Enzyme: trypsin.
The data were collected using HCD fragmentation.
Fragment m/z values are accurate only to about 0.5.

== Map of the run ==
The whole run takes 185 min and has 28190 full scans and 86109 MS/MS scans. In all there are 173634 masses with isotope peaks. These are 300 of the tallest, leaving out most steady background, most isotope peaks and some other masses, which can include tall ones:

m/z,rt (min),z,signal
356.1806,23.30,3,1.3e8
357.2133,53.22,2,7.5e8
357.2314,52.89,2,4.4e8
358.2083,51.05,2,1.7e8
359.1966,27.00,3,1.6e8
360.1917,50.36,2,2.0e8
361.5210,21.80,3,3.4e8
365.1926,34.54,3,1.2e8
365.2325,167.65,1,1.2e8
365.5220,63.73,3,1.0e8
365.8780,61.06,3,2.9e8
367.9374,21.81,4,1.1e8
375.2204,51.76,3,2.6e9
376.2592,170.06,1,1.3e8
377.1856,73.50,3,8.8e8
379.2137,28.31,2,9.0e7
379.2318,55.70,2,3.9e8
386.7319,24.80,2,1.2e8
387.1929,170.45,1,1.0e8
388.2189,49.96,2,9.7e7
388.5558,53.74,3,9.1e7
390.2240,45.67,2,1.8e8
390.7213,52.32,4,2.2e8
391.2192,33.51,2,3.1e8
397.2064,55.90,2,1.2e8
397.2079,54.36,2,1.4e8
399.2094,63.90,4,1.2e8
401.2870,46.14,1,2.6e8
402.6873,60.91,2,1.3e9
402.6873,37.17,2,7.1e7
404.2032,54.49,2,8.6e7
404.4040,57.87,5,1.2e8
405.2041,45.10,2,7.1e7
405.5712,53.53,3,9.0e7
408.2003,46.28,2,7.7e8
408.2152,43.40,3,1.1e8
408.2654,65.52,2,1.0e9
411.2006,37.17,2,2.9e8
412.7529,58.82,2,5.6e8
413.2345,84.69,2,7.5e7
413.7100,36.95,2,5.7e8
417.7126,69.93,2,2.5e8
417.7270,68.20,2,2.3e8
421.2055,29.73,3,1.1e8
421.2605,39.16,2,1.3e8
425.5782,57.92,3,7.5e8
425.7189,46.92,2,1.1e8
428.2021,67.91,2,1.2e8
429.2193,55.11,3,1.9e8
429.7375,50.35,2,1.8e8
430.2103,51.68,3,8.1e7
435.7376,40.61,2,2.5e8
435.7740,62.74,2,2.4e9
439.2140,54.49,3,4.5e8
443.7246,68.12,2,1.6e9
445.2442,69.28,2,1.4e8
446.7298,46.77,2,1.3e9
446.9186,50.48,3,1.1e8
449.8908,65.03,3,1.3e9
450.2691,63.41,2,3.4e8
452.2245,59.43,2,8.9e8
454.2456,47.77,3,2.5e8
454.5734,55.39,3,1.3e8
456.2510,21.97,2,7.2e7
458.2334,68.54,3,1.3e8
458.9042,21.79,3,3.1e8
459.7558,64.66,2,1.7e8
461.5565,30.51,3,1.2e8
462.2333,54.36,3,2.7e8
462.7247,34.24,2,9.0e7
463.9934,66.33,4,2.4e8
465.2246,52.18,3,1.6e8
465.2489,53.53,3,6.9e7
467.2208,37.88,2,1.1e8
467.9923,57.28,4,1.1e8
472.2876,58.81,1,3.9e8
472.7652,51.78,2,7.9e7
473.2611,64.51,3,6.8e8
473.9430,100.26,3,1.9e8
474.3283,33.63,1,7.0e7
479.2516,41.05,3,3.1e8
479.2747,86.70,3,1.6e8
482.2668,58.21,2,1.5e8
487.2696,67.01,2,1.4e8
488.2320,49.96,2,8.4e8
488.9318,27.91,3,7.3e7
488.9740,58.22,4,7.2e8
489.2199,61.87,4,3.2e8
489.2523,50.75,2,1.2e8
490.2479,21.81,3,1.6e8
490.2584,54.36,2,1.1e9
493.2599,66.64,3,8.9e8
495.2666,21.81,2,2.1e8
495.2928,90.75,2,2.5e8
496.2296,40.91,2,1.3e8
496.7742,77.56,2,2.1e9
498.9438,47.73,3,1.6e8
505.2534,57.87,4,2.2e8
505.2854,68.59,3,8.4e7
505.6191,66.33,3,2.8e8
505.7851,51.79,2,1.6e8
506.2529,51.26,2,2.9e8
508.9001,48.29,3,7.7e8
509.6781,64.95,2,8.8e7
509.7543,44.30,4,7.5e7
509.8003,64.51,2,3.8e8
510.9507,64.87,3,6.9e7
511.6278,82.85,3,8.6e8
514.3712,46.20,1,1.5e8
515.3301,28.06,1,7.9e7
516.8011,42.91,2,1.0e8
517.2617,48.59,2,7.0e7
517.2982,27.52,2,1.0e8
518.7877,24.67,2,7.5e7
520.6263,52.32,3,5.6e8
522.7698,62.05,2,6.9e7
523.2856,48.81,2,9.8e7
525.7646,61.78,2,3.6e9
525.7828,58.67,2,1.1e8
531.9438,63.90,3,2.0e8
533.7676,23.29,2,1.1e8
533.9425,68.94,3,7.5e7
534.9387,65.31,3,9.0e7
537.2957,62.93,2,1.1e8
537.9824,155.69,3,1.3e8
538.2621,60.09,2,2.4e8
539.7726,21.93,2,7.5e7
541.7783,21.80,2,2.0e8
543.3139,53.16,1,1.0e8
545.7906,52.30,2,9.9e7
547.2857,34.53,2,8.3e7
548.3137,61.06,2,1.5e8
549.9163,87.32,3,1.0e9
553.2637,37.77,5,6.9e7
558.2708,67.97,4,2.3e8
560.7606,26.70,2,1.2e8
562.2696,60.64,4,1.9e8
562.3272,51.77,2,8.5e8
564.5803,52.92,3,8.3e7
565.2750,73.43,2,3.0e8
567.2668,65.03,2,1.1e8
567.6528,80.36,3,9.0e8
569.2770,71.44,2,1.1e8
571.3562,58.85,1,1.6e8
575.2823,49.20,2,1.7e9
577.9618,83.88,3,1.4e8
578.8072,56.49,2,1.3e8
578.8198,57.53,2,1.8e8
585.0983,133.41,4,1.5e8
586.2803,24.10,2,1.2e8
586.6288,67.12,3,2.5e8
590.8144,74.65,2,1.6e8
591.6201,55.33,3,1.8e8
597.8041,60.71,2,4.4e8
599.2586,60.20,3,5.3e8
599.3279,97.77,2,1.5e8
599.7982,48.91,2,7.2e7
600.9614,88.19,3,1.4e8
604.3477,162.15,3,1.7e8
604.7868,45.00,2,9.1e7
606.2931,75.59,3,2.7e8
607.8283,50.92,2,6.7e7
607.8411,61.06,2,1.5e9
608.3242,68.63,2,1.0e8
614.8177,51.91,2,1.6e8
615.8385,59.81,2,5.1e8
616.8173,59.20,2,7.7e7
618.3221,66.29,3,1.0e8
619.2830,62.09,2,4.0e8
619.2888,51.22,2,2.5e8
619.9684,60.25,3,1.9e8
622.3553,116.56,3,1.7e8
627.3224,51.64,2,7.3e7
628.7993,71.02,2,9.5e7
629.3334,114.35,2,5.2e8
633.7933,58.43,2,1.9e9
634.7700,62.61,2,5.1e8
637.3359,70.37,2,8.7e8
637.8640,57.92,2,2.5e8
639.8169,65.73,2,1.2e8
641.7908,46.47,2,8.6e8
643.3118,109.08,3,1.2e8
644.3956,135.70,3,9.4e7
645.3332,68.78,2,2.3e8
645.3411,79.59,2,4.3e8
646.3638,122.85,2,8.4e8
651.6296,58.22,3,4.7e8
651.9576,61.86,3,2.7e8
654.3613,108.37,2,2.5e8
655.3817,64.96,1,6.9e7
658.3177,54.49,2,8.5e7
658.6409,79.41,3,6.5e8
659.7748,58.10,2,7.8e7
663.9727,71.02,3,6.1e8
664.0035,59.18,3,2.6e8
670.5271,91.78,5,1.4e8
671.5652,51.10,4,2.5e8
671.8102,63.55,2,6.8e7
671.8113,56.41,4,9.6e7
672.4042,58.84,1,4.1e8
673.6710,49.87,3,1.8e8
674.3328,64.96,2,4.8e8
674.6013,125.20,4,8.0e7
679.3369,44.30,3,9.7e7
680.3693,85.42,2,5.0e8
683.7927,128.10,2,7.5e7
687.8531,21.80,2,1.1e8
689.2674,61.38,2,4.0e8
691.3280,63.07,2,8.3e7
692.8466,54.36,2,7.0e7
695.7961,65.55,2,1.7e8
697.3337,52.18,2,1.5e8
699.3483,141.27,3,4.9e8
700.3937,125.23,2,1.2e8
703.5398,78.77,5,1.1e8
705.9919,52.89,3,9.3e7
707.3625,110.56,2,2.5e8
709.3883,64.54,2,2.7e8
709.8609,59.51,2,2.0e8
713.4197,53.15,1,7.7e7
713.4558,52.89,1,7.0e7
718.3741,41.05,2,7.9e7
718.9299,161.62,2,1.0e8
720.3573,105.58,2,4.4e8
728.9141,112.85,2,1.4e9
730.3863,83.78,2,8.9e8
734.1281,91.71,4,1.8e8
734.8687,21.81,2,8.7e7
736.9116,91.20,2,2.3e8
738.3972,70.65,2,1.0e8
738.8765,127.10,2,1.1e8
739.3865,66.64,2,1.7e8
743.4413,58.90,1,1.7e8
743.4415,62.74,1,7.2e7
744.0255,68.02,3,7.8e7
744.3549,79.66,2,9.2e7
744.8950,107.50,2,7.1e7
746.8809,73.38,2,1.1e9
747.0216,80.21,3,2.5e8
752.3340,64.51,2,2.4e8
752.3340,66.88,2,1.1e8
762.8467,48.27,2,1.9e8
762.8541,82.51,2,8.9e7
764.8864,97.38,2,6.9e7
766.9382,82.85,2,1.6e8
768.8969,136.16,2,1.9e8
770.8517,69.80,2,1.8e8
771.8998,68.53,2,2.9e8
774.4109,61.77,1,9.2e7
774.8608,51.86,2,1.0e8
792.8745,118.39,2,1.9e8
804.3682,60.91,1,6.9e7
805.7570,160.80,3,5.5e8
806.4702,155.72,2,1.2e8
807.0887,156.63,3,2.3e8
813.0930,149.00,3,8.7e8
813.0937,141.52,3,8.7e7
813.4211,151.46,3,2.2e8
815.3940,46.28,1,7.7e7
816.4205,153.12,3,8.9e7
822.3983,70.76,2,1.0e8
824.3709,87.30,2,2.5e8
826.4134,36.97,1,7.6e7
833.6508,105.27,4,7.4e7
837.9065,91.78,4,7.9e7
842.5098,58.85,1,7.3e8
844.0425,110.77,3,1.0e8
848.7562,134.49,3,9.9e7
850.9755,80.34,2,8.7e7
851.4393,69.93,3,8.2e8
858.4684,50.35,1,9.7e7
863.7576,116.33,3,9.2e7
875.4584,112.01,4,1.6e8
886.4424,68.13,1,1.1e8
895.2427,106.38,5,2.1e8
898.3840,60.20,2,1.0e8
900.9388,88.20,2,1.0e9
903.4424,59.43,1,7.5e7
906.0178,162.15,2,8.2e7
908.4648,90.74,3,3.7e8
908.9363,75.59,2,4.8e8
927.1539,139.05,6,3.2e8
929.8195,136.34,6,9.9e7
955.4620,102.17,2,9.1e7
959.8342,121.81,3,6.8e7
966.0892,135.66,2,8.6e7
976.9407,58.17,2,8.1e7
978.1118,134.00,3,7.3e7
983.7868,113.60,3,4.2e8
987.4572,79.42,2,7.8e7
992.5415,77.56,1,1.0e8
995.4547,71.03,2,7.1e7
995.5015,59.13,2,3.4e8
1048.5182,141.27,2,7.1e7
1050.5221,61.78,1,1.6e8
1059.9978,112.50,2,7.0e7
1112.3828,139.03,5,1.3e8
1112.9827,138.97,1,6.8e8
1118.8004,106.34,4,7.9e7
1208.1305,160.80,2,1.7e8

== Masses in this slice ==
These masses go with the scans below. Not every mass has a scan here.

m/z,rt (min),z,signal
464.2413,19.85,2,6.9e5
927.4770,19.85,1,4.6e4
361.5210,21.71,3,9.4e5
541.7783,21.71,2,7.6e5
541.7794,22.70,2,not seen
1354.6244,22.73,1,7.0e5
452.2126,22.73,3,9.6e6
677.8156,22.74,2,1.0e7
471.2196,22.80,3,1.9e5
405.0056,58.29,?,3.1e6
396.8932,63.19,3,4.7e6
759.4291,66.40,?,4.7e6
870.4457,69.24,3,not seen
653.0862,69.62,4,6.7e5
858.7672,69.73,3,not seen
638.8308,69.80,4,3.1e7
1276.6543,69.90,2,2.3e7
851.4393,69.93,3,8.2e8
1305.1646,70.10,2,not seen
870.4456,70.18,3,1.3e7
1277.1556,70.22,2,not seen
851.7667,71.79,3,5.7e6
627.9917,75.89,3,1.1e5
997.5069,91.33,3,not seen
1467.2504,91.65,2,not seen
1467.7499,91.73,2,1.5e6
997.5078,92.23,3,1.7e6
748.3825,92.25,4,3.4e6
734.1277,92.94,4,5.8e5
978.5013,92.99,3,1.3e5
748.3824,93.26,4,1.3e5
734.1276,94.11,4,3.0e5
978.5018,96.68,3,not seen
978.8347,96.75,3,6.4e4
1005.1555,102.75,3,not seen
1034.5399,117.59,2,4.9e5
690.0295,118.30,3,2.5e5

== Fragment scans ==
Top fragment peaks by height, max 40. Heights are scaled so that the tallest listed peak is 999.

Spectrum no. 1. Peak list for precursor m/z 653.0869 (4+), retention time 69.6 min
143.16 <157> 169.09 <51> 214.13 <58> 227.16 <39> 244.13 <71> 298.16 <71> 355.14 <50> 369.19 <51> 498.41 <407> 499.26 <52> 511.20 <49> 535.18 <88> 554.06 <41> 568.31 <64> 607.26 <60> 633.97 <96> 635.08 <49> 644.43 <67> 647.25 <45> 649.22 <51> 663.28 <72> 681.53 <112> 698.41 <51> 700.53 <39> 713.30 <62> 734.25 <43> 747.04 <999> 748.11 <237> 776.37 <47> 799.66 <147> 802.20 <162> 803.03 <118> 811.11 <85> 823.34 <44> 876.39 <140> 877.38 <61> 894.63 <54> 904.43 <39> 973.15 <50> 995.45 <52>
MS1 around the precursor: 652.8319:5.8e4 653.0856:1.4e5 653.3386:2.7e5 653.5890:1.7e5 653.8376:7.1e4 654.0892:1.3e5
Proposed peptide: AAAPAEGPPGGIQPEAAEPK(+57.02)PTAEAPK (more likely than not, 70%)
Peaks accounted for: y2 244.13, y7 713.30, y9 995.45, y12^2+ 633.97, y13^2+ 698.41, y14^2+ 747.04, y15^2+ 811.11, y19^2+ 973.15, y20^3+ 681.53, y21^3+ 700.53, y24^3+ 799.66, b2 143.16, b3 214.13, b6 511.20, b7 568.31, b11 876.39, y2-NH3 227.16, y3-NH3 298.16, y15-H2O^3+ 535.18, b8-H2O 647.25, b15-H2O^2+ 663.28, y14^3+ or y9^2+ 498.41, b11 13C 877.38

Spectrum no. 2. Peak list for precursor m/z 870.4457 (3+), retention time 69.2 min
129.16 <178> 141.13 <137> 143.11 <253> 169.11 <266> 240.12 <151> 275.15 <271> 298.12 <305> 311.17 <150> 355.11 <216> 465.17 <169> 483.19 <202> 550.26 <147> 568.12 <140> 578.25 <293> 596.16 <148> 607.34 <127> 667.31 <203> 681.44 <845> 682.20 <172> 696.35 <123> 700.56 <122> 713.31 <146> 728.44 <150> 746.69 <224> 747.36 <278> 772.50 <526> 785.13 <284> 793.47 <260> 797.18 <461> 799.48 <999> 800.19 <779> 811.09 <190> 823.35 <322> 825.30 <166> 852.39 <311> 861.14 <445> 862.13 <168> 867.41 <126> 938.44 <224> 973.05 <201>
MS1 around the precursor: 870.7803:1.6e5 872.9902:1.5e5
Proposed peptide: AAAPAEGPPGGIQPEAAE(+57.02)PKPTAEAPK (less likely, 15%); else AAAPAEGPPGGIQPE(+57.02)AAEPKPTAEAPK (less likely, 10%); else AAAPAEGPPGGIQPEAAEPK(+57.02)PTAEAPK (less likely, 10%)
Peaks accounted for (top candidate): y7 713.31, y9 938.44, y14^2+ 747.36, y15^2+ 811.09, y16^2+ 867.41, y19^2+ 973.05, y20^3+ 681.44, y21^3+ 700.56, y24^3+ 799.48, y25^3+ 823.35, b2 143.11, b4 311.17, b7 568.12, y1-H2O 129.16, y7-NH3 696.35, b7-H2O or b13-H2O^2+ 550.26

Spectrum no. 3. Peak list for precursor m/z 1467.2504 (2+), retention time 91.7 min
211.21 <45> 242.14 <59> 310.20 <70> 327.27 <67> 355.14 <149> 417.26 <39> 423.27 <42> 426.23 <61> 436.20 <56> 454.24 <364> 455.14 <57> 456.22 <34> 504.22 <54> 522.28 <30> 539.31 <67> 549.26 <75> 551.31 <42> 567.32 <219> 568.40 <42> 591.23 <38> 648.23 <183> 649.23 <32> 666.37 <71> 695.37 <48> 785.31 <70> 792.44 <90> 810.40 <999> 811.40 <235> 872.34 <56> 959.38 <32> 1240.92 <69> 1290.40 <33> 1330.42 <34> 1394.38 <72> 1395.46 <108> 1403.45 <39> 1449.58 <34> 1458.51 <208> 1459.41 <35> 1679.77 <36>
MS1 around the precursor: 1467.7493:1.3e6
Proposed peptide: GSPLVLKDPSLFSSLSASSTSSHGSSAAQK (almost certain, 99%)
Peaks accounted for: y4 417.26, y5 504.22, y6 591.23, y7 648.23, y8 785.31, y9 872.34, y10 959.38, y18 1679.77, y28^2+ 1395.46, b3 242.14, b4 355.14, b5 454.24, b6 567.32, b7 695.37, b8 810.40, b5-H2O 436.20, b6-H2O 549.26, b8-H2O 792.44, a4 327.27, a5 426.23, a6 539.31, parent-H2O^2+ 1458.51, b5 13C 455.14, b6 13C 568.40, y7 13C 649.23, b8 13C 811.40

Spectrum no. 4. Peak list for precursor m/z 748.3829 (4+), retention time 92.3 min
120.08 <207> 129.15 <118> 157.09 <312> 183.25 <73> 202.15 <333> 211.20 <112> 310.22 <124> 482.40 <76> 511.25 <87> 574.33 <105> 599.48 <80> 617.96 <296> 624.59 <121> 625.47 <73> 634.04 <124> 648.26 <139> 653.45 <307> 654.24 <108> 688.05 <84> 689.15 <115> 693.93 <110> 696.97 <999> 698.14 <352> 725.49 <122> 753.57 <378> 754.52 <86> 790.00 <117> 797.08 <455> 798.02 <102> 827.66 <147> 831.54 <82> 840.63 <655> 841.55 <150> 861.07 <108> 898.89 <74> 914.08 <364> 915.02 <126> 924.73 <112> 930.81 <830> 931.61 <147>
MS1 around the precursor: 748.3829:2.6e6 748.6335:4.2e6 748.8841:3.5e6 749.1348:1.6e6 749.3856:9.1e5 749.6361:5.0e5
Proposed peptide: (+57.02)-GSPLVLKDPSLFSSLSASSTSSHGSSAAQK (less likely, 15%); else GSPLVLK(+57.02)DPSLFSSLSASSTSSHGSSAAQK (less likely, 5%)
Peaks accounted for (top candidate): y7 648.26, y13^2+ 617.96, y14^2+ 653.45, y15^2+ 696.97, y16^2+ 753.57, y17^2+ 797.08, y18^2+ 840.63, y19^2+ 914.08, y24^3+ 790.00, y25^3+ 827.66, y28^3+ 930.81, b2 202.15, b5 511.25, b6 624.59, y1-H2O 129.15, y15-H2O^2+ 688.05, y18-H2O^2+ 831.54, y6-NH3 or y12^2+ 574.33, immonium F 120.08

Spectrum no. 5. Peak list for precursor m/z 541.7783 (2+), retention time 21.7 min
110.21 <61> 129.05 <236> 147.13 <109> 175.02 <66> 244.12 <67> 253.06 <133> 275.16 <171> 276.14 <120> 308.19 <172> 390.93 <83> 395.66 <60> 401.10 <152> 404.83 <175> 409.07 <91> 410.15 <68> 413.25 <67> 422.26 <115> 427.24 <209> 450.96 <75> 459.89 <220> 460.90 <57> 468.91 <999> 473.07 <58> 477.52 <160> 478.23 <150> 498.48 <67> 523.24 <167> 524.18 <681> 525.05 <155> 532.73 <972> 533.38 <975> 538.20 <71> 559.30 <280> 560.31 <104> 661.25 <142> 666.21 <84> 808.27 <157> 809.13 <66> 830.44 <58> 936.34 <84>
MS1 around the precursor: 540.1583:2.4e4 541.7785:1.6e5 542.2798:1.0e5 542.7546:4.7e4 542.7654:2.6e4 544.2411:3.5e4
Proposed peptide: HDRDHFKK (almost certain, 99%)
Peaks accounted for: y1 147.13, y2 275.16, y3 422.26, y4 559.30, y6 830.44, y7^2+ 473.07, b2 253.06, b3 409.07, b4 524.18, b5 661.25, b6 808.27, b6^2+ 404.83, b7 936.34, b7^2+ 468.91, y1-H2O 129.05, parent-H2O^2+ 532.73, b4 13C 525.05, y4 13C 560.31, b6 13C 809.13

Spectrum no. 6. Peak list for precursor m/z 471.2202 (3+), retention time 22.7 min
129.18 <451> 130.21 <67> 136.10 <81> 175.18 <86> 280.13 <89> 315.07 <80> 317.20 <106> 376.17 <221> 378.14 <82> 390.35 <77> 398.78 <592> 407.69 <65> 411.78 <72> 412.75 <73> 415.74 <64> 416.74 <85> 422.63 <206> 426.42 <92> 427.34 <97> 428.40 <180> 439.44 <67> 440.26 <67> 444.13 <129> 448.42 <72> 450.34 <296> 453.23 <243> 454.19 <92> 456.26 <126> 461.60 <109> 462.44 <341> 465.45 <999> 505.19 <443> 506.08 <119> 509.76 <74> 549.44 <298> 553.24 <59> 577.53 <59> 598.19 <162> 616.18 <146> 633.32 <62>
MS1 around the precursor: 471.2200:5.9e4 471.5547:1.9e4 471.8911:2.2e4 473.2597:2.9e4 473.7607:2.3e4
Proposed peptide: no confident match

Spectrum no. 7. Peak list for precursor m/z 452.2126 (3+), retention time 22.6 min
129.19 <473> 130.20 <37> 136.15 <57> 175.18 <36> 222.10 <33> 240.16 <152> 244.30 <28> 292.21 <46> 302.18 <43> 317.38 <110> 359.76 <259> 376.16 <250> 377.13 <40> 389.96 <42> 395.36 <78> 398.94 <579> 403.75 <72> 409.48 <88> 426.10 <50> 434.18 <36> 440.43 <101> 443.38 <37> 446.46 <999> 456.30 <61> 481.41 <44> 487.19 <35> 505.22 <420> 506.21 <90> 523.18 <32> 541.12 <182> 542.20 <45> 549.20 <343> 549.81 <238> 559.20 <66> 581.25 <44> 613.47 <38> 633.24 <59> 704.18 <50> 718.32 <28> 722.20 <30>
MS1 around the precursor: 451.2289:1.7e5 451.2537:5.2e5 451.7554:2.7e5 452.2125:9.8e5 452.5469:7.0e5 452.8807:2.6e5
Proposed peptide: EKGEDYKEGGSR (almost certain, 99%)
Peaks accounted for: y1 175.18, y4 376.16, y5 505.22, y6 633.24, y6^2+ 317.38, y7^2+ 398.94, y8^2+ 456.30, y10^2+ 549.20, y11^2+ 613.47, y11^3+ 409.48, b5 559.20, b6 722.20, y3-NH3 302.18, y5-H2O 487.19, b2-H2O 240.16, b5-H2O 541.12, parent-H2O^3+ 446.46, immonium Y 136.15, y4 13C 377.13, y5 13C 506.21

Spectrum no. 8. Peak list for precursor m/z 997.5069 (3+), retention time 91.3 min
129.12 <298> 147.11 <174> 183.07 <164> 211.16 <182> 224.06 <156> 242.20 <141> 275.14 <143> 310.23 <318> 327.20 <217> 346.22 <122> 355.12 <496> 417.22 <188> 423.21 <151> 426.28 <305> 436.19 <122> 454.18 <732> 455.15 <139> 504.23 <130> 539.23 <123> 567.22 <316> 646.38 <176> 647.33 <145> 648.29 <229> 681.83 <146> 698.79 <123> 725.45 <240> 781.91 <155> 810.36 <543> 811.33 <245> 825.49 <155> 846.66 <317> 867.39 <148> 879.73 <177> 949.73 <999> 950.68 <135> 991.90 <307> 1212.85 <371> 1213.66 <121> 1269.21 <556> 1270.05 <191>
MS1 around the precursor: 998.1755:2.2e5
Against scan 3, this peptide measures about 57.01 Da heavier. Shared peaks include scan 3's b4, b5, b6, b8, y4, y5 and y7.
Proposed peptide: GSPLVLKDPSLFSSLSASSTSSH(+57.02)GSSAAQK (more likely than not, 65%)
Peaks accounted for: y1 147.11, y2 275.14, y3 346.22, y4 417.22, y5 504.23, y7 648.29, y13^2+ 646.38, y14^2+ 681.83, y15^2+ 725.45, y16^2+ 781.91, y17^2+ 825.49, y24^2+ 1212.85, y25^2+ 1269.21, y25^3+ 846.66, y26^3+ 879.73, y28^3+ 949.73, b4 355.12, b5 454.18, b6 567.22, b8 810.36, b3-H2O 224.06, b5-H2O 436.19, a4 327.20, y1-H2O or y2-H2O^2+ 129.12, b5 13C 455.15, b8 13C 811.33

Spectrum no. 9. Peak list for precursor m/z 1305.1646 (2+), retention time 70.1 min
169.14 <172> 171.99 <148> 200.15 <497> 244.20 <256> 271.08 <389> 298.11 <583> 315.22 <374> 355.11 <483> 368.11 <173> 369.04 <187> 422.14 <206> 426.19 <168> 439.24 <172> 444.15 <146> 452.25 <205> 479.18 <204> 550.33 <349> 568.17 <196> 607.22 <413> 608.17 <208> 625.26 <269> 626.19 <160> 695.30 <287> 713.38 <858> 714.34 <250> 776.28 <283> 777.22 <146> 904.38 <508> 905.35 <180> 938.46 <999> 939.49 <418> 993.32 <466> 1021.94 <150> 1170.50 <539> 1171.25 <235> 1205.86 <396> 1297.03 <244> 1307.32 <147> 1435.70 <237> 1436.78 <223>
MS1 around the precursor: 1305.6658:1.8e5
Proposed peptide: (+57.02)-AAAPAEGPPGGIQPEAAEPKPTAEAPK (less likely, 35%)
Peaks accounted for: y2 244.20, y3 315.22, y4 444.15, y7 713.38, y9 938.46, y14 1435.70, y20^2+ 993.32, y24^2+ 1170.50, y25^2+ 1205.86, b2 200.15, b3 271.08, b4 368.11, b5 439.24, b6 568.17, b7 625.26, y4-H2O 426.19, y7-H2O 695.30, b5-NH3 422.14, b6-H2O 550.33, b7-H2O 607.22, a2 171.99, b7-H2O 13C 608.17, y7 13C 714.34, y9 13C 939.49, y14 13C 1436.78

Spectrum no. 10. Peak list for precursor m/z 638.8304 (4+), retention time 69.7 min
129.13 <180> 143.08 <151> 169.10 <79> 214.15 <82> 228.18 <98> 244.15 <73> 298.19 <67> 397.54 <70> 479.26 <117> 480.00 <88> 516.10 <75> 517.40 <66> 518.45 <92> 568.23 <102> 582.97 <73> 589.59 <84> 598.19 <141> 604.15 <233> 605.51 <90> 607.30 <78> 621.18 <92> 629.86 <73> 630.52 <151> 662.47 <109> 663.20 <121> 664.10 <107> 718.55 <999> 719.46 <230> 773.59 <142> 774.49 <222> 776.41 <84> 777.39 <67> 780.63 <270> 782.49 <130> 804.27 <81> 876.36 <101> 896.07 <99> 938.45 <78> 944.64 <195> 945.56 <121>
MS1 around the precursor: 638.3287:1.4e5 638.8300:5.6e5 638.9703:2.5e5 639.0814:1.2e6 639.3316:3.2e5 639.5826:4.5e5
Proposed peptide: AAAPAEGPPGGIQPEAAEPKPTAEAPK (highly likely, 90%)
Peaks accounted for: y2 244.15, y9 938.45, y12^2+ 605.51, y14^2+ 718.55, y14^3+ 479.26, y15^2+ 782.49, y18^2+ 896.07, y19^2+ 944.64, y20^3+ 662.47, y24^3+ 780.63, y25^3+ 804.27, b2 143.08, b3 214.15, b7 568.23, b11 876.36, y1-H2O 129.13, y3-NH3 298.19, y15-H2O^2+ 773.59

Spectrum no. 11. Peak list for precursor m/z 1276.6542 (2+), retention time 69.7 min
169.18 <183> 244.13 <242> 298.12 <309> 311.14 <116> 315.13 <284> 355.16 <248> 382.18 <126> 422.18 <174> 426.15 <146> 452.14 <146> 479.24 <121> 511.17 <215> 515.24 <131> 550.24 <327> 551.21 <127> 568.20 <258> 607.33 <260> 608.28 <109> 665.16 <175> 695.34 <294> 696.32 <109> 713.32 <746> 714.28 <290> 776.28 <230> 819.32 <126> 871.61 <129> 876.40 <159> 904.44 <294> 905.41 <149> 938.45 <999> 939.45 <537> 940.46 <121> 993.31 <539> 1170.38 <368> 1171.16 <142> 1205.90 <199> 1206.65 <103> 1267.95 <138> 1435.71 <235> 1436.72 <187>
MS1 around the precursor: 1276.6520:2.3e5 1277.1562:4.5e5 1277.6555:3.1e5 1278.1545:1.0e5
Same neutral mass as scan 10, in a different charge state and at about the same time. Recurring here: scan 10's b7, b11, y2 and y9.
Proposed peptide: AAAPAEGPPGGIQPEAAEPKPTAEAPK (almost certain, 99%)
Peaks accounted for: y2 244.13, y3 315.13, y5 515.24, y7 713.32, y9 938.45, y14 1435.71, y20^2+ 993.31, y24^2+ 1170.38, y25^2+ 1205.90, b4 311.14, b5 382.18, b6 511.17, b7 568.20, b8 665.16, b10 819.32, b11 876.40, y3-NH3 298.12, y4-H2O 426.15, y7-H2O 695.34, b7-H2O 550.24, b7-H2O 13C 551.21, y7 13C 714.28, y9 13C 939.45, y14 13C 1436.72

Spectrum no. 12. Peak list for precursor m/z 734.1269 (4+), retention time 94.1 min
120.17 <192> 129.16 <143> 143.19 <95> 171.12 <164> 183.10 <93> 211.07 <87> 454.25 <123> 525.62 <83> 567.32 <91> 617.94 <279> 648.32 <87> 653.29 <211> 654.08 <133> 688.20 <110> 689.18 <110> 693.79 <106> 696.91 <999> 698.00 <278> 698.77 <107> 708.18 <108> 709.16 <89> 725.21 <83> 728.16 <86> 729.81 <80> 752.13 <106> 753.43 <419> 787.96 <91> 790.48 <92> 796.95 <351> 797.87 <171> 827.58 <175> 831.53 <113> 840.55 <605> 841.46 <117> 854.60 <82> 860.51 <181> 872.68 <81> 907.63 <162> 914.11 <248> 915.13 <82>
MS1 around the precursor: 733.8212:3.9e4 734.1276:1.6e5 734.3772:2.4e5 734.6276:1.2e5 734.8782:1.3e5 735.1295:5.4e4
The same neutral mass as scan 3, at another charge, but 2 min later. The peaks in common include that scan's b5, b6 and y7.
Proposed peptide: GSPLVLKDPSLFSSLSASSTSSHGSSAAQK (highly likely, 90%)
Peaks accounted for: y7 648.32, y13^2+ 617.94, y14^2+ 653.29, y15^2+ 696.91, y16^2+ 753.43, y17^2+ 796.95, y18^2+ 840.55, y19^2+ 914.11, y25^3+ 827.58, b5 454.25, b6 567.32, b9 907.63, parent-H2O^4+ 729.81, immonium F 120.17

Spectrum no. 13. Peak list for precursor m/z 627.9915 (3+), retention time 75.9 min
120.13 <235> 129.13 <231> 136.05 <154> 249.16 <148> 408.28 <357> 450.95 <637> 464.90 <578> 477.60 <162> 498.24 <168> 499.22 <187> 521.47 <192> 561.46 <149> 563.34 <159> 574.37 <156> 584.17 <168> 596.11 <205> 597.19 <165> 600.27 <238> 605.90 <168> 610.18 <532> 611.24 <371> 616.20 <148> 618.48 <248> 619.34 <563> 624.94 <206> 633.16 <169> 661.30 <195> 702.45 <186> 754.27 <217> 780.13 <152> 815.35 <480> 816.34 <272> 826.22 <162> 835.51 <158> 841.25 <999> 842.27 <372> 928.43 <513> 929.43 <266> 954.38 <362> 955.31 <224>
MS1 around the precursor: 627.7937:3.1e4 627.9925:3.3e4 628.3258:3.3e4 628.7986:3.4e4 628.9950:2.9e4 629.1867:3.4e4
Proposed peptide: KEK(+57.02)AFPGIISEDFSEK (less likely, 25%); else K(+57.02)EKAFPGIISEDFSEK (less likely, 10%)
Peaks accounted for (top candidate): y6 754.27, y7 841.25, y8 954.38, y8^2+ 477.60, b5 661.30, b7 815.35, b7^2+ 408.28, b8 928.43, b8^2+ 464.90, b9^2+ 521.47, immonium F 120.13, b7 13C 816.34, y7 13C 842.27, b8 13C 929.43, y8 13C 955.31

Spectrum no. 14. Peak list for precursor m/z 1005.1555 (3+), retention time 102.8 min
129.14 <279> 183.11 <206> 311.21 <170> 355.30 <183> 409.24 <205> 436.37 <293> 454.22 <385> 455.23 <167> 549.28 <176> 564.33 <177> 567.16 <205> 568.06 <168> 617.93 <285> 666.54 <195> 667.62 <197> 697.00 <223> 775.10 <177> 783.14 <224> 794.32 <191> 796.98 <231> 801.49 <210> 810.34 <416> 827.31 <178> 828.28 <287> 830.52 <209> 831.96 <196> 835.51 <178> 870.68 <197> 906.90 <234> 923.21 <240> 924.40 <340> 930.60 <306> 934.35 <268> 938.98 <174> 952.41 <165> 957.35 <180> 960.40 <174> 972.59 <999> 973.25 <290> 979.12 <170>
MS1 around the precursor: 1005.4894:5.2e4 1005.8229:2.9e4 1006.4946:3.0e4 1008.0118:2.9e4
Proposed peptide: GSPLVLKDPSLFSSLSASSTSSHGSS(+79.97)AAQK (less likely, 15%); else GSPLVLKDPSLFSSLSASSTSSHGS(+79.97)SAAQK (less likely, 15%); else GSPLVLKDPSLFSSLSASSTSS(+79.97)HGSSAAQK (less likely, 10%)
Peaks accounted for (top candidate): y9 952.41, y28^3+ 957.35, b4 355.30, b8 810.34, y9-H2O 934.35, b6-H2O 549.28, b20-H2O^2+ 979.12, b5 or b9^2+ 454.22, b6 or y5-NH3 567.16, parent-H3PO4^3+ 972.59

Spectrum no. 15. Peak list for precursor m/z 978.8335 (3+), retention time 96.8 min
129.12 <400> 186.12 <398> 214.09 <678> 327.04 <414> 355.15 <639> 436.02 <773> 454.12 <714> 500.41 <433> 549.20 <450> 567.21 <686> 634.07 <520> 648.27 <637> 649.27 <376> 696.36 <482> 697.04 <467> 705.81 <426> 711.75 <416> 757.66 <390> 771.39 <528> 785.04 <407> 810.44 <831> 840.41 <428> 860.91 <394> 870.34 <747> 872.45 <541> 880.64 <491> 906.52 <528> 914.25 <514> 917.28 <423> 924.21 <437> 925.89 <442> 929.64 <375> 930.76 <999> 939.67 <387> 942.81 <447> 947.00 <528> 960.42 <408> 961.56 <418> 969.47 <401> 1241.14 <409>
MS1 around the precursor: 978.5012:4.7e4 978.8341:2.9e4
Proposed peptide: GSPLVLKDPSLFSSLSASSTSSHGSSAAQK picked at isotope +1 (more likely than not, 80%)
Peaks accounted for: y7 648.27, y9 872.45, y15^2+ 697.04, y18^2+ 840.41, y19^2+ 914.25, y28^3+ 930.76, b4 355.15, b6 567.21, b8 810.44, b15^2+ 771.39, a3 214.09, b5 or b9^2+ 454.12

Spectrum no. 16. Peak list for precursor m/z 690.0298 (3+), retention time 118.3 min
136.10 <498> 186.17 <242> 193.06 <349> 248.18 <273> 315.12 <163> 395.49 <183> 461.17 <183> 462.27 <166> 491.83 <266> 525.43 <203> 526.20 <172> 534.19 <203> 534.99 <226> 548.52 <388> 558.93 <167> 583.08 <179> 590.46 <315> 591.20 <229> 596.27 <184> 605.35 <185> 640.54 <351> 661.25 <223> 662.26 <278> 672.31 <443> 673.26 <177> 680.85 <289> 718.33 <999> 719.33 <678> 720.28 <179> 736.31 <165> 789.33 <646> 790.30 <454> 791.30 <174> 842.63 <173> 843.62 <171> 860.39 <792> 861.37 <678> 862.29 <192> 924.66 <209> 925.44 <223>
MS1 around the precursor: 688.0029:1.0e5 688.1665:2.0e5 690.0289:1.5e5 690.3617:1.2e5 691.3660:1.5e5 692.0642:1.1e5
Proposed peptide: GYYDVAK(+57.02)QLLAAGAEVNTK (more likely than not, 65%); else GYYD(+57.02)VAKQLLAAGAEVNTK (less likely, 5%)
Peaks accounted for (top candidate): y2 248.18, y4 461.17, y5 590.46, y6 661.25, y7 718.33, y8 789.33, y9 860.39, y14^2+ 736.31, y17^2+ 924.66, b8^2+ 491.83, b9^2+ 548.52, b11^2+ 640.54, y11-H2O^2+ 534.99, a2 193.06, b10-NH3^2+ or b10-H2O^2+ 596.27, immonium Y 136.10

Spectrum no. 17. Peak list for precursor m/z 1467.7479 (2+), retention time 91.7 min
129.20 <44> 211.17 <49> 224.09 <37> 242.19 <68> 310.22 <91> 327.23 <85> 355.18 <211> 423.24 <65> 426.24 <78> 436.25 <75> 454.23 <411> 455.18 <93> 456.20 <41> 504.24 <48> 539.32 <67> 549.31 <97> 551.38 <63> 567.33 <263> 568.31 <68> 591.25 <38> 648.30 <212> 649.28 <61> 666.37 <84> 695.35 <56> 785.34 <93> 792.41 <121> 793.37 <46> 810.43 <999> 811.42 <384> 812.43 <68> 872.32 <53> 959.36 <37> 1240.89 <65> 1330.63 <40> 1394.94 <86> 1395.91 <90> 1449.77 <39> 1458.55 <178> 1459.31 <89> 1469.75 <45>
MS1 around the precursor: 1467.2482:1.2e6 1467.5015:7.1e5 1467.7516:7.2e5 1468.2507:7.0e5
Proposed peptide: GSPLVLKDPSLFSSLSASSTSSHGSSAAQK picked at isotope +1 (highly likely, 90%)
Peaks accounted for: y5 504.24, y6 591.25, y7 648.30, y8 785.34, y9 872.32, y10 959.36, b3 242.19, b4 355.18, b5 454.23, b6 567.33, b7 695.35, b8 810.43, b3-H2O 224.09, b5-H2O 436.25, b6-H2O 549.31, b8-H2O 792.41, a4 327.23, a5 426.24, a6 539.32, parent-H2O^2+ 1458.55, b5 13C 455.18, b6 13C 568.31, y7 13C 649.28, b8 13C 811.42

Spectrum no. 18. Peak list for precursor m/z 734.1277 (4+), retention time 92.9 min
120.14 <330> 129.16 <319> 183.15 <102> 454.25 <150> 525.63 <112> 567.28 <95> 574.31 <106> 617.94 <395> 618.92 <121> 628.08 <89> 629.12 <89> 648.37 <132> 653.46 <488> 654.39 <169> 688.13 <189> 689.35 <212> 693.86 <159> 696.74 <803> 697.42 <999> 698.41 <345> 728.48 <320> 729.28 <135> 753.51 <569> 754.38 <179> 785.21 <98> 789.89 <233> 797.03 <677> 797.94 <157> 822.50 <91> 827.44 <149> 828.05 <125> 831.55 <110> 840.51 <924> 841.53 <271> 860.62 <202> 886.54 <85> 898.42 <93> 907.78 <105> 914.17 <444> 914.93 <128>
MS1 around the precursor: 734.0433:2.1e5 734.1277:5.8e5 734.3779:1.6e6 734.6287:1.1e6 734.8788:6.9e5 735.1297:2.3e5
The same precursor as scan 12. Recurring here: scan 12's y7, y13^2+, y14^2+, y15^2+, y16^2+, y17^2+, y18^2+ and y19^2+.
Proposed peptide: GSPLVLKDPSLFSSLSASSTSSHGSSAAQK (almost certain, 99%)
Peaks accounted for: y7 648.37, y8 785.21, y13^2+ 617.94, y14^2+ 653.46, y15^2+ 696.74, y16^2+ 753.51, y17^2+ 797.03, y18^2+ 840.51, y19^2+ 914.17, y24^3+ 789.89, y26^3+ 860.62, y27^3+ 898.42, b5 454.25, b6 567.28, b12^2+ 628.08, y1-H2O 129.16, y18-H2O^2+ 831.55, y6-NH3 or y12^2+ 574.31, immonium F 120.14

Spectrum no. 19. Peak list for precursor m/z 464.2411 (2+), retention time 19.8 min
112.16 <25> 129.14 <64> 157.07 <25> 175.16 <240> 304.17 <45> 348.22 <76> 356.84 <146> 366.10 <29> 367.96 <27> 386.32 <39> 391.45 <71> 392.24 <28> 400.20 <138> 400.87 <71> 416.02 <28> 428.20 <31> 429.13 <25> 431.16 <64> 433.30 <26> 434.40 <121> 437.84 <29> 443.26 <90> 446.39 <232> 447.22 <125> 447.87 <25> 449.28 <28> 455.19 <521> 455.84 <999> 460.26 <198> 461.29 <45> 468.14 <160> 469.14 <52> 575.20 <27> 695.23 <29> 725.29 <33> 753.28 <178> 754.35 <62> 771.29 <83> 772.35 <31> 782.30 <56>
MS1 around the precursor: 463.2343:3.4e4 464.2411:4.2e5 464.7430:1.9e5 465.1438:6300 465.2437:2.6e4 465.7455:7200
Proposed peptide: KSHDRER (almost certain, 99%)
Peaks accounted for: y1 175.16, y2 304.17, y3 460.26, y4 575.20, y5^2+ 356.84, y6^2+ 400.20, b4 468.14, b6 753.28, y1-H2O 157.07, y3-NH3 443.26, y5-NH3 695.23, y6-NH3 782.30, parent-H2O^2+ 455.19, y3 13C 461.29, b4 13C 469.14, b6 13C 754.35

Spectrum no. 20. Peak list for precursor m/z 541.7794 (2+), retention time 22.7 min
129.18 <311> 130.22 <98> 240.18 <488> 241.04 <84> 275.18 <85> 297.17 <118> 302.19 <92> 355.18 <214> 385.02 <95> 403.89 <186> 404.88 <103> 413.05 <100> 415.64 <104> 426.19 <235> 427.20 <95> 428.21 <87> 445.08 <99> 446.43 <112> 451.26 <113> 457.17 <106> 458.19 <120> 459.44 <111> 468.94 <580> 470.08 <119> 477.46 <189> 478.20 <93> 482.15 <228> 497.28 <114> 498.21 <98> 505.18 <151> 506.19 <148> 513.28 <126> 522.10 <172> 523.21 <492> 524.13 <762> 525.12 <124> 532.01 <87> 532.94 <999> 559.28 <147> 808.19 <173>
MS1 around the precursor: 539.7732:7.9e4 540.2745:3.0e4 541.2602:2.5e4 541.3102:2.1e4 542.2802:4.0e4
The same precursor as scan 5. The peaks in common include scan 5's b4, b6, b7^2+, y2 and y4.
Proposed peptide: HDRDHFKK (highly likely, 90%)
Peaks accounted for: y2 275.18, y4 559.28, y6^2+ 415.64, b4 524.13, b6 808.19, b7^2+ 468.94, y1-H2O or y2-H2O^2+ 129.18, parent-H2O^2+ 532.94, b4 13C 525.12

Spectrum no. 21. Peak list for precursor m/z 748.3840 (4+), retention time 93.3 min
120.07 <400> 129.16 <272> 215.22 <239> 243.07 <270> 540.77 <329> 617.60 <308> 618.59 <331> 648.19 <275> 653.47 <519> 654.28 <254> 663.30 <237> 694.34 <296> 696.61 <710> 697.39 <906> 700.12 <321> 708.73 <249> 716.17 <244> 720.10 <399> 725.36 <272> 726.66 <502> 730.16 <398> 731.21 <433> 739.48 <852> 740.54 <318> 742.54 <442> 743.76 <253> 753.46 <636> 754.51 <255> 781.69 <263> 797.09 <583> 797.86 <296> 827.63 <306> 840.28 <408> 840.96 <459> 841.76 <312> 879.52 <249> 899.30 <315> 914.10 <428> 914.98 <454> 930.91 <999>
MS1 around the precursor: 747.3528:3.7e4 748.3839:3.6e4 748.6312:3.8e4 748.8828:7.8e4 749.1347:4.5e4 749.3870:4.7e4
Proposed peptide: GSPLVLK(+57.02)DPSLFSSLSASSTSSHGSSAAQK (less likely, 30%)
Peaks accounted for: y7 648.19, y14^2+ 653.47, y15^2+ 696.61, y16^2+ 753.46, y17^2+ 797.09, y18^2+ 840.28, y19^2+ 914.10, y22^3+ 708.73, b13^2+ 700.12, b23^3+ 781.69, y1-H2O 129.16, immonium F 120.07

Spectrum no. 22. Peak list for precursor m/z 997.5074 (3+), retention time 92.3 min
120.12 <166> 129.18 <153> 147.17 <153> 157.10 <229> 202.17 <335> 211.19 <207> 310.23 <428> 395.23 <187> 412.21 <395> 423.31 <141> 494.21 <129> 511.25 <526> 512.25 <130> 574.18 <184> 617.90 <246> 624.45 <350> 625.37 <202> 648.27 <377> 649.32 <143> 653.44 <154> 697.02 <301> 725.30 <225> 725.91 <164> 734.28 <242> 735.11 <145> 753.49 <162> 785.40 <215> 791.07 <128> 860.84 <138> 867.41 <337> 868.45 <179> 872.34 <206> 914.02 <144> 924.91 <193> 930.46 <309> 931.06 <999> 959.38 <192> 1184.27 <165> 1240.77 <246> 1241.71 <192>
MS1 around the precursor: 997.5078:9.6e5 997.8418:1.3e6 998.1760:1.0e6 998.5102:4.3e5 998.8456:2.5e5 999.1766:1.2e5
Against scan 3, this peptide measures about 57.01 Da heavier. Shared peaks include scan 3's y7, y8, y9 and y10. Moved by the same mass: scan 3's b4 to 412.21, b5 to 511.25, b6 to 624.45, b8 to 867.41.
Proposed peptide: (+57.02)-GSPLVLKDPSLFSSLSASSTSSHGSSAAQK (more likely than not, 70%)
Peaks accounted for: y1 147.17, y7 648.27, y8 785.40, y9 872.34, y10 959.38, y13^2+ 617.90, y14^2+ 653.44, y15^2+ 697.02, y16^2+ 753.49, y19^2+ 914.02, y24^2+ 1184.27, y25^2+ 1240.77, y28^3+ 930.46, b2 202.17, b4 412.21, b5 511.25, b6 624.45, b8 867.41, b15-H2O^2+ 791.07, y6-NH3 or y12^2+ 574.18, immonium F 120.12, b5 13C 512.25, y7 13C 649.32, b8 13C 868.45

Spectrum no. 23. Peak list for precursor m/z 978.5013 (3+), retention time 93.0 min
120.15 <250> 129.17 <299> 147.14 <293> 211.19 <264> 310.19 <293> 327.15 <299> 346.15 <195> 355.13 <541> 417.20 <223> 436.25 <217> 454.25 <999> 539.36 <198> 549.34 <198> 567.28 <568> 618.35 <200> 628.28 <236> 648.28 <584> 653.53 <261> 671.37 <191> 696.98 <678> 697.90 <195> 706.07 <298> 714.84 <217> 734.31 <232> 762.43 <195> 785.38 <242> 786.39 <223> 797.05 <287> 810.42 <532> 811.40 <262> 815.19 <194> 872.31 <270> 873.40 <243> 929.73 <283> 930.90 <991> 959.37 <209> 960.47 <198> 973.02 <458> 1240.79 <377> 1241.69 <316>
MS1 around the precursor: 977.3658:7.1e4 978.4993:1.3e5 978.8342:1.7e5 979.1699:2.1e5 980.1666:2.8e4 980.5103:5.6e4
Same neutral mass as scan 18, in a different charge state and at about the same time. The peaks in common include scan 18's b5, b6, b12^2+, y7, y8, y14^2+, y15^2+ and y17^2+.
Proposed peptide: GSPLVLKDPSLFSSLSASSTSSHGSSAAQK (almost certain, 99%)
Peaks accounted for: y1 147.14, y3 346.15, y4 417.20, y7 648.28, y8 785.38, y9 872.31, y10 959.37, y14^2+ 653.53, y15^2+ 696.98, y17^2+ 797.05, y25^2+ 1240.79, y28^3+ 930.90, b4 355.13, b5 454.25, b6 567.28, b8 810.42, b12^2+ 628.28, b13^2+ 671.37, b14^2+ 714.84, b16^2+ 815.19, b5-H2O 436.25, b6-H2O 549.34, b15-H2O^2+ 762.43, a4 327.15, a6 539.36, immonium F 120.15, b8 13C 811.40

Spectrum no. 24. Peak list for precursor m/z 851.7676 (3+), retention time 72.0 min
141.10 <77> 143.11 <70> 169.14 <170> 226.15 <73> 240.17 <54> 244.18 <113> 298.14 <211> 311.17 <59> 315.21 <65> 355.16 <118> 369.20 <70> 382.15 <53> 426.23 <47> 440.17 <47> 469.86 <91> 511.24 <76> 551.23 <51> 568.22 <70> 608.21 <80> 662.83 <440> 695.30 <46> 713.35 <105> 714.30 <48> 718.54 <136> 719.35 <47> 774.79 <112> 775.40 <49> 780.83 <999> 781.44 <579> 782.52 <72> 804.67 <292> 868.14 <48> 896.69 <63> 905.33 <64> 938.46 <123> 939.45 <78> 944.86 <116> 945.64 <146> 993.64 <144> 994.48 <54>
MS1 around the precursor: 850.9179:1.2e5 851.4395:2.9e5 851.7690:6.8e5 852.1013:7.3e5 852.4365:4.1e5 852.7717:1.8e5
Compared with scan 11, this peptide measures about 0.99 Da heavier. Shared peaks include that scan's b5, b6, b7, y2, y3, y7, y9 and y20^2+.
Proposed peptide: AAAPAEGPPGGIQ(+0.98)PEAAEPKPTAEAPK (highly likely, 85%)
Peaks accounted for: y2 244.18, y3 315.21, y7 713.35, y9 938.46, y9^2+ 469.86, y14^2+ 718.54, y17^2+ 868.14, y18^2+ 896.69, y19^2+ 944.86, y20^2+ 993.64, y20^3+ 662.83, y24^3+ 780.83, y25^3+ 804.67, b2 143.11, b4 311.17, b5 382.15, b6 511.24, b7 568.22, b14^2+ 608.21, y2-H2O 226.15, y3-NH3 298.14, y4-H2O 426.23, y7-H2O 695.30, y7 13C 714.30, y9 13C 939.45

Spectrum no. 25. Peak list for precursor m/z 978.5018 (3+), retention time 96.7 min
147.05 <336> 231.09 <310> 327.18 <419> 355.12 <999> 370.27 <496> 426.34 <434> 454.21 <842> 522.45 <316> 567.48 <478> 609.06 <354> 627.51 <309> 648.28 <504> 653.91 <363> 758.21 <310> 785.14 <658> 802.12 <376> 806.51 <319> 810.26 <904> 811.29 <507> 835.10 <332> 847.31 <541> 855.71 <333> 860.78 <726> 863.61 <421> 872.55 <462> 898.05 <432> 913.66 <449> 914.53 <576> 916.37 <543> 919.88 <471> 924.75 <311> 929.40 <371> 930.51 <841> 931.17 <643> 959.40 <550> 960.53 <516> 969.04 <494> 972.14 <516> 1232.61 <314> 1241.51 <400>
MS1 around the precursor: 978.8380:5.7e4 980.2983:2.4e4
The same precursor as scan 23, but 4 min later. The peaks in common include that scan's b5, b6, b8, y1, y7, y8, y9 and y10.
Proposed peptide: GSPLVLKDPSLFSSLSASSTSSHGSSAAQK (highly likely, 90%)
Peaks accounted for: y1 147.05, y7 648.28, y8 785.14, y9 872.55, y10 959.40, y26^3+ 860.78, b4 355.12, b5 454.21, b6 567.48, b8 810.26, b27^3+ 863.61, b8 13C 811.29

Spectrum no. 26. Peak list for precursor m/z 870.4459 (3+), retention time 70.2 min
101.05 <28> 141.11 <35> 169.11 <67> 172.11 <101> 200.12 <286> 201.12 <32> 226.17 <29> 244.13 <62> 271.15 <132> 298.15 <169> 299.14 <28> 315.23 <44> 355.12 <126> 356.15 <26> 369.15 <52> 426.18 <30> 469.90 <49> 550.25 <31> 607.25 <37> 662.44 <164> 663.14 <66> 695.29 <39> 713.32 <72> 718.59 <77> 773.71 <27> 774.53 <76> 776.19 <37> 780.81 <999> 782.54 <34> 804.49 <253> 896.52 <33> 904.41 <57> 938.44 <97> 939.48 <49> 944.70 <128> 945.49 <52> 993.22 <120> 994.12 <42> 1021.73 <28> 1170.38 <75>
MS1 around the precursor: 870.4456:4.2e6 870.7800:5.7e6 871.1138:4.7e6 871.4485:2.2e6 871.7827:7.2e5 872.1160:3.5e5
Proposed peptide: (+57.02)-AAAPAEGPPGGIQPEAAEPKPTAEAPK (less likely, 35%)
Peaks accounted for: y2 244.13, y3 315.23, y7 713.32, y9 938.44, y9^2+ 469.90, y15^2+ 782.54, y19^2+ 944.70, y20^2+ 993.22, y20^3+ 662.44, y21^2+ 1021.73, y24^2+ 1170.38, y24^3+ 780.81, y25^3+ 804.49, b2 200.12, b3 271.15, y2-H2O 226.17, y3-NH3 298.15, y4-H2O 426.18, y7-H2O 695.29, b6-H2O 550.25, b7-H2O 607.25, a1 101.05, a2 172.11, y9 13C 939.48

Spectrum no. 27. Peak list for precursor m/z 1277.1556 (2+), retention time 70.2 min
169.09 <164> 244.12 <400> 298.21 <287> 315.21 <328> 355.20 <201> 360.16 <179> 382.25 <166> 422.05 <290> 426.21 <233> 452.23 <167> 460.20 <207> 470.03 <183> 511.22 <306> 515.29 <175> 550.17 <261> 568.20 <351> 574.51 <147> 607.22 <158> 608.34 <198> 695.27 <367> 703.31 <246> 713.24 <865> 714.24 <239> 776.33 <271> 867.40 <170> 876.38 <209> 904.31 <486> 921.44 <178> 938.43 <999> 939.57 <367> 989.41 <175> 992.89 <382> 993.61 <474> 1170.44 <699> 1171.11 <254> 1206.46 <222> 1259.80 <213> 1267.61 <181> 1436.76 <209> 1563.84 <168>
Proposed peptide: AAAPAEGPPGGIQPEAAEPKPTAEAPK picked at isotope +1 (highly likely, 90%)
Peaks accounted for: y2 244.12, y3 315.21, y5 515.29, y7 713.24, y9 938.43, y15 1563.84, y17^2+ 867.40, y20^2+ 992.89, y24^2+ 1170.44, b5 382.25, b6 511.22, b7 568.20, b11 876.38, b12 989.41, y3-NH3 298.21, y4-H2O 426.21, y9-NH3 921.44, b7-H2O 550.17, parent-H2O^2+ 1267.61, y7 13C 714.24, y9 13C 939.57

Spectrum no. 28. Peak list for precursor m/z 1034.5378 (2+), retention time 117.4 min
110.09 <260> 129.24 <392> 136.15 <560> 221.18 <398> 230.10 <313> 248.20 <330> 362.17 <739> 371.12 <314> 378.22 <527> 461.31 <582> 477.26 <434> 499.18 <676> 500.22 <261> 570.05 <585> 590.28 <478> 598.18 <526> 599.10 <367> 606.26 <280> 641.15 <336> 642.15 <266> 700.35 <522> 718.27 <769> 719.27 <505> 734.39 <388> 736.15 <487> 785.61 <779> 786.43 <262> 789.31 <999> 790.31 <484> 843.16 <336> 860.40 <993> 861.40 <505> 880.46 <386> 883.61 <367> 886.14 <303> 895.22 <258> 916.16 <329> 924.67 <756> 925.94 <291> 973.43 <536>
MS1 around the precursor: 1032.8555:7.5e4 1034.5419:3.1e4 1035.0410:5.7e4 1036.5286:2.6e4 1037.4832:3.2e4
Proposed peptide: GYYDVAK(+57.02)QLLAAGAEVNTK (more likely than not, 65%)
Peaks accounted for: y2 248.20, y3 362.17, y4 461.31, y5 590.28, y7 718.27, y8 789.31, y9 860.40, y10 973.43, y14^2+ 736.15, y15^2+ 785.61, y16^2+ 843.16, y17^2+ 924.67, b2 221.18, b4 499.18, b5 598.18, immonium Y 136.15, b4 13C 500.22, y8 13C 790.31, y9 13C 861.40

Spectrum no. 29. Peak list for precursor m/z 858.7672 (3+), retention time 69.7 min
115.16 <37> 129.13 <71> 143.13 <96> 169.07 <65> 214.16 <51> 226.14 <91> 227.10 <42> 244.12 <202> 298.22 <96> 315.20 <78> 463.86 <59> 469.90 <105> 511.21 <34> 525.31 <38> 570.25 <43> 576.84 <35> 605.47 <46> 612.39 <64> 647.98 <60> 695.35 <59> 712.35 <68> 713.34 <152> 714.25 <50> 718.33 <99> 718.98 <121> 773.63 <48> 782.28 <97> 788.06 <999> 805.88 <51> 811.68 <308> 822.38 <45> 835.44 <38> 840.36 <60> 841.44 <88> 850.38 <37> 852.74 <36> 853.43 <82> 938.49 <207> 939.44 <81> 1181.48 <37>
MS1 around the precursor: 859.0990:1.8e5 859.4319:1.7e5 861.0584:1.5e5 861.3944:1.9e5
Proposed peptide: unassigned

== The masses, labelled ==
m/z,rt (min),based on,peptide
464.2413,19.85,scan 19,KSHDRER
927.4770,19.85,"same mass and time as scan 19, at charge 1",KSHDRER
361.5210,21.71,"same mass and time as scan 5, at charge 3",HDRDHFKK
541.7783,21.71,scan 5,HDRDHFKK
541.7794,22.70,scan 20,HDRDHFKK
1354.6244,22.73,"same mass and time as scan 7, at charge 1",EKGEDYKEGGSR
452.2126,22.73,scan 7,EKGEDYKEGGSR
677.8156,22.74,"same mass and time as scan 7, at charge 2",EKGEDYKEGGSR
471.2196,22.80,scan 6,no label
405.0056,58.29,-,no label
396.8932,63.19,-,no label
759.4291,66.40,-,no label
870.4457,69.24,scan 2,AAAPAEGPPGGIQPEAAE(+57.02)PKPTAEAPK (only a guess)
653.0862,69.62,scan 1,AAAPAEGPPGGIQPEAAEPK(+57.02)PTAEAPK (uncertain)
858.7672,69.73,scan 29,no label
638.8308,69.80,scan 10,AAAPAEGPPGGIQPEAAEPKPTAEAPK
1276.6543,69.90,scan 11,AAAPAEGPPGGIQPEAAEPKPTAEAPK
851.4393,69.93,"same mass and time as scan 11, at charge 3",AAAPAEGPPGGIQPEAAEPKPTAEAPK
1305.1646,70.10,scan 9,(+57.02)-AAAPAEGPPGGIQPEAAEPKPTAEAPK (only a guess)
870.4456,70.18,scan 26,(+57.02)-AAAPAEGPPGGIQPEAAEPKPTAEAPK (only a guess)
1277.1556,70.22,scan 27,AAAPAEGPPGGIQPEAAEPKPTAEAPK picked at isotope +1
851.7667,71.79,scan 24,AAAPAEGPPGGIQ(+0.98)PEAAEPKPTAEAPK
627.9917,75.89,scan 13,KEK(+57.02)AFPGIISEDFSEK (only a guess)
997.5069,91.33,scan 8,GSPLVLKDPSLFSSLSASSTSSH(+57.02)GSSAAQK (uncertain)
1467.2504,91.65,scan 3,GSPLVLKDPSLFSSLSASSTSSHGSSAAQK
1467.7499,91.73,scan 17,GSPLVLKDPSLFSSLSASSTSSHGSSAAQK picked at isotope +1
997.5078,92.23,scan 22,(+57.02)-GSPLVLKDPSLFSSLSASSTSSHGSSAAQK (uncertain)
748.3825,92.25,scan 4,(+57.02)-GSPLVLKDPSLFSSLSASSTSSHGSSAAQK (only a guess)
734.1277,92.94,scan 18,GSPLVLKDPSLFSSLSASSTSSHGSSAAQK
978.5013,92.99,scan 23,GSPLVLKDPSLFSSLSASSTSSHGSSAAQK
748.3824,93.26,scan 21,GSPLVLK(+57.02)DPSLFSSLSASSTSSHGSSAAQK (only a guess)
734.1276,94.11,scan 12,GSPLVLKDPSLFSSLSASSTSSHGSSAAQK
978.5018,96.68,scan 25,GSPLVLKDPSLFSSLSASSTSSHGSSAAQK
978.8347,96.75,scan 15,GSPLVLKDPSLFSSLSASSTSSHGSSAAQK picked at isotope +1 (uncertain)
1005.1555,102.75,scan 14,GSPLVLKDPSLFSSLSASSTSSHGSS(+79.97)AAQK (only a guess)
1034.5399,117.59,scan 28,GYYDVAK(+57.02)QLLAAGAEVNTK (uncertain)
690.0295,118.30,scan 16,GYYDVAK(+57.02)QLLAAGAEVNTK (uncertain)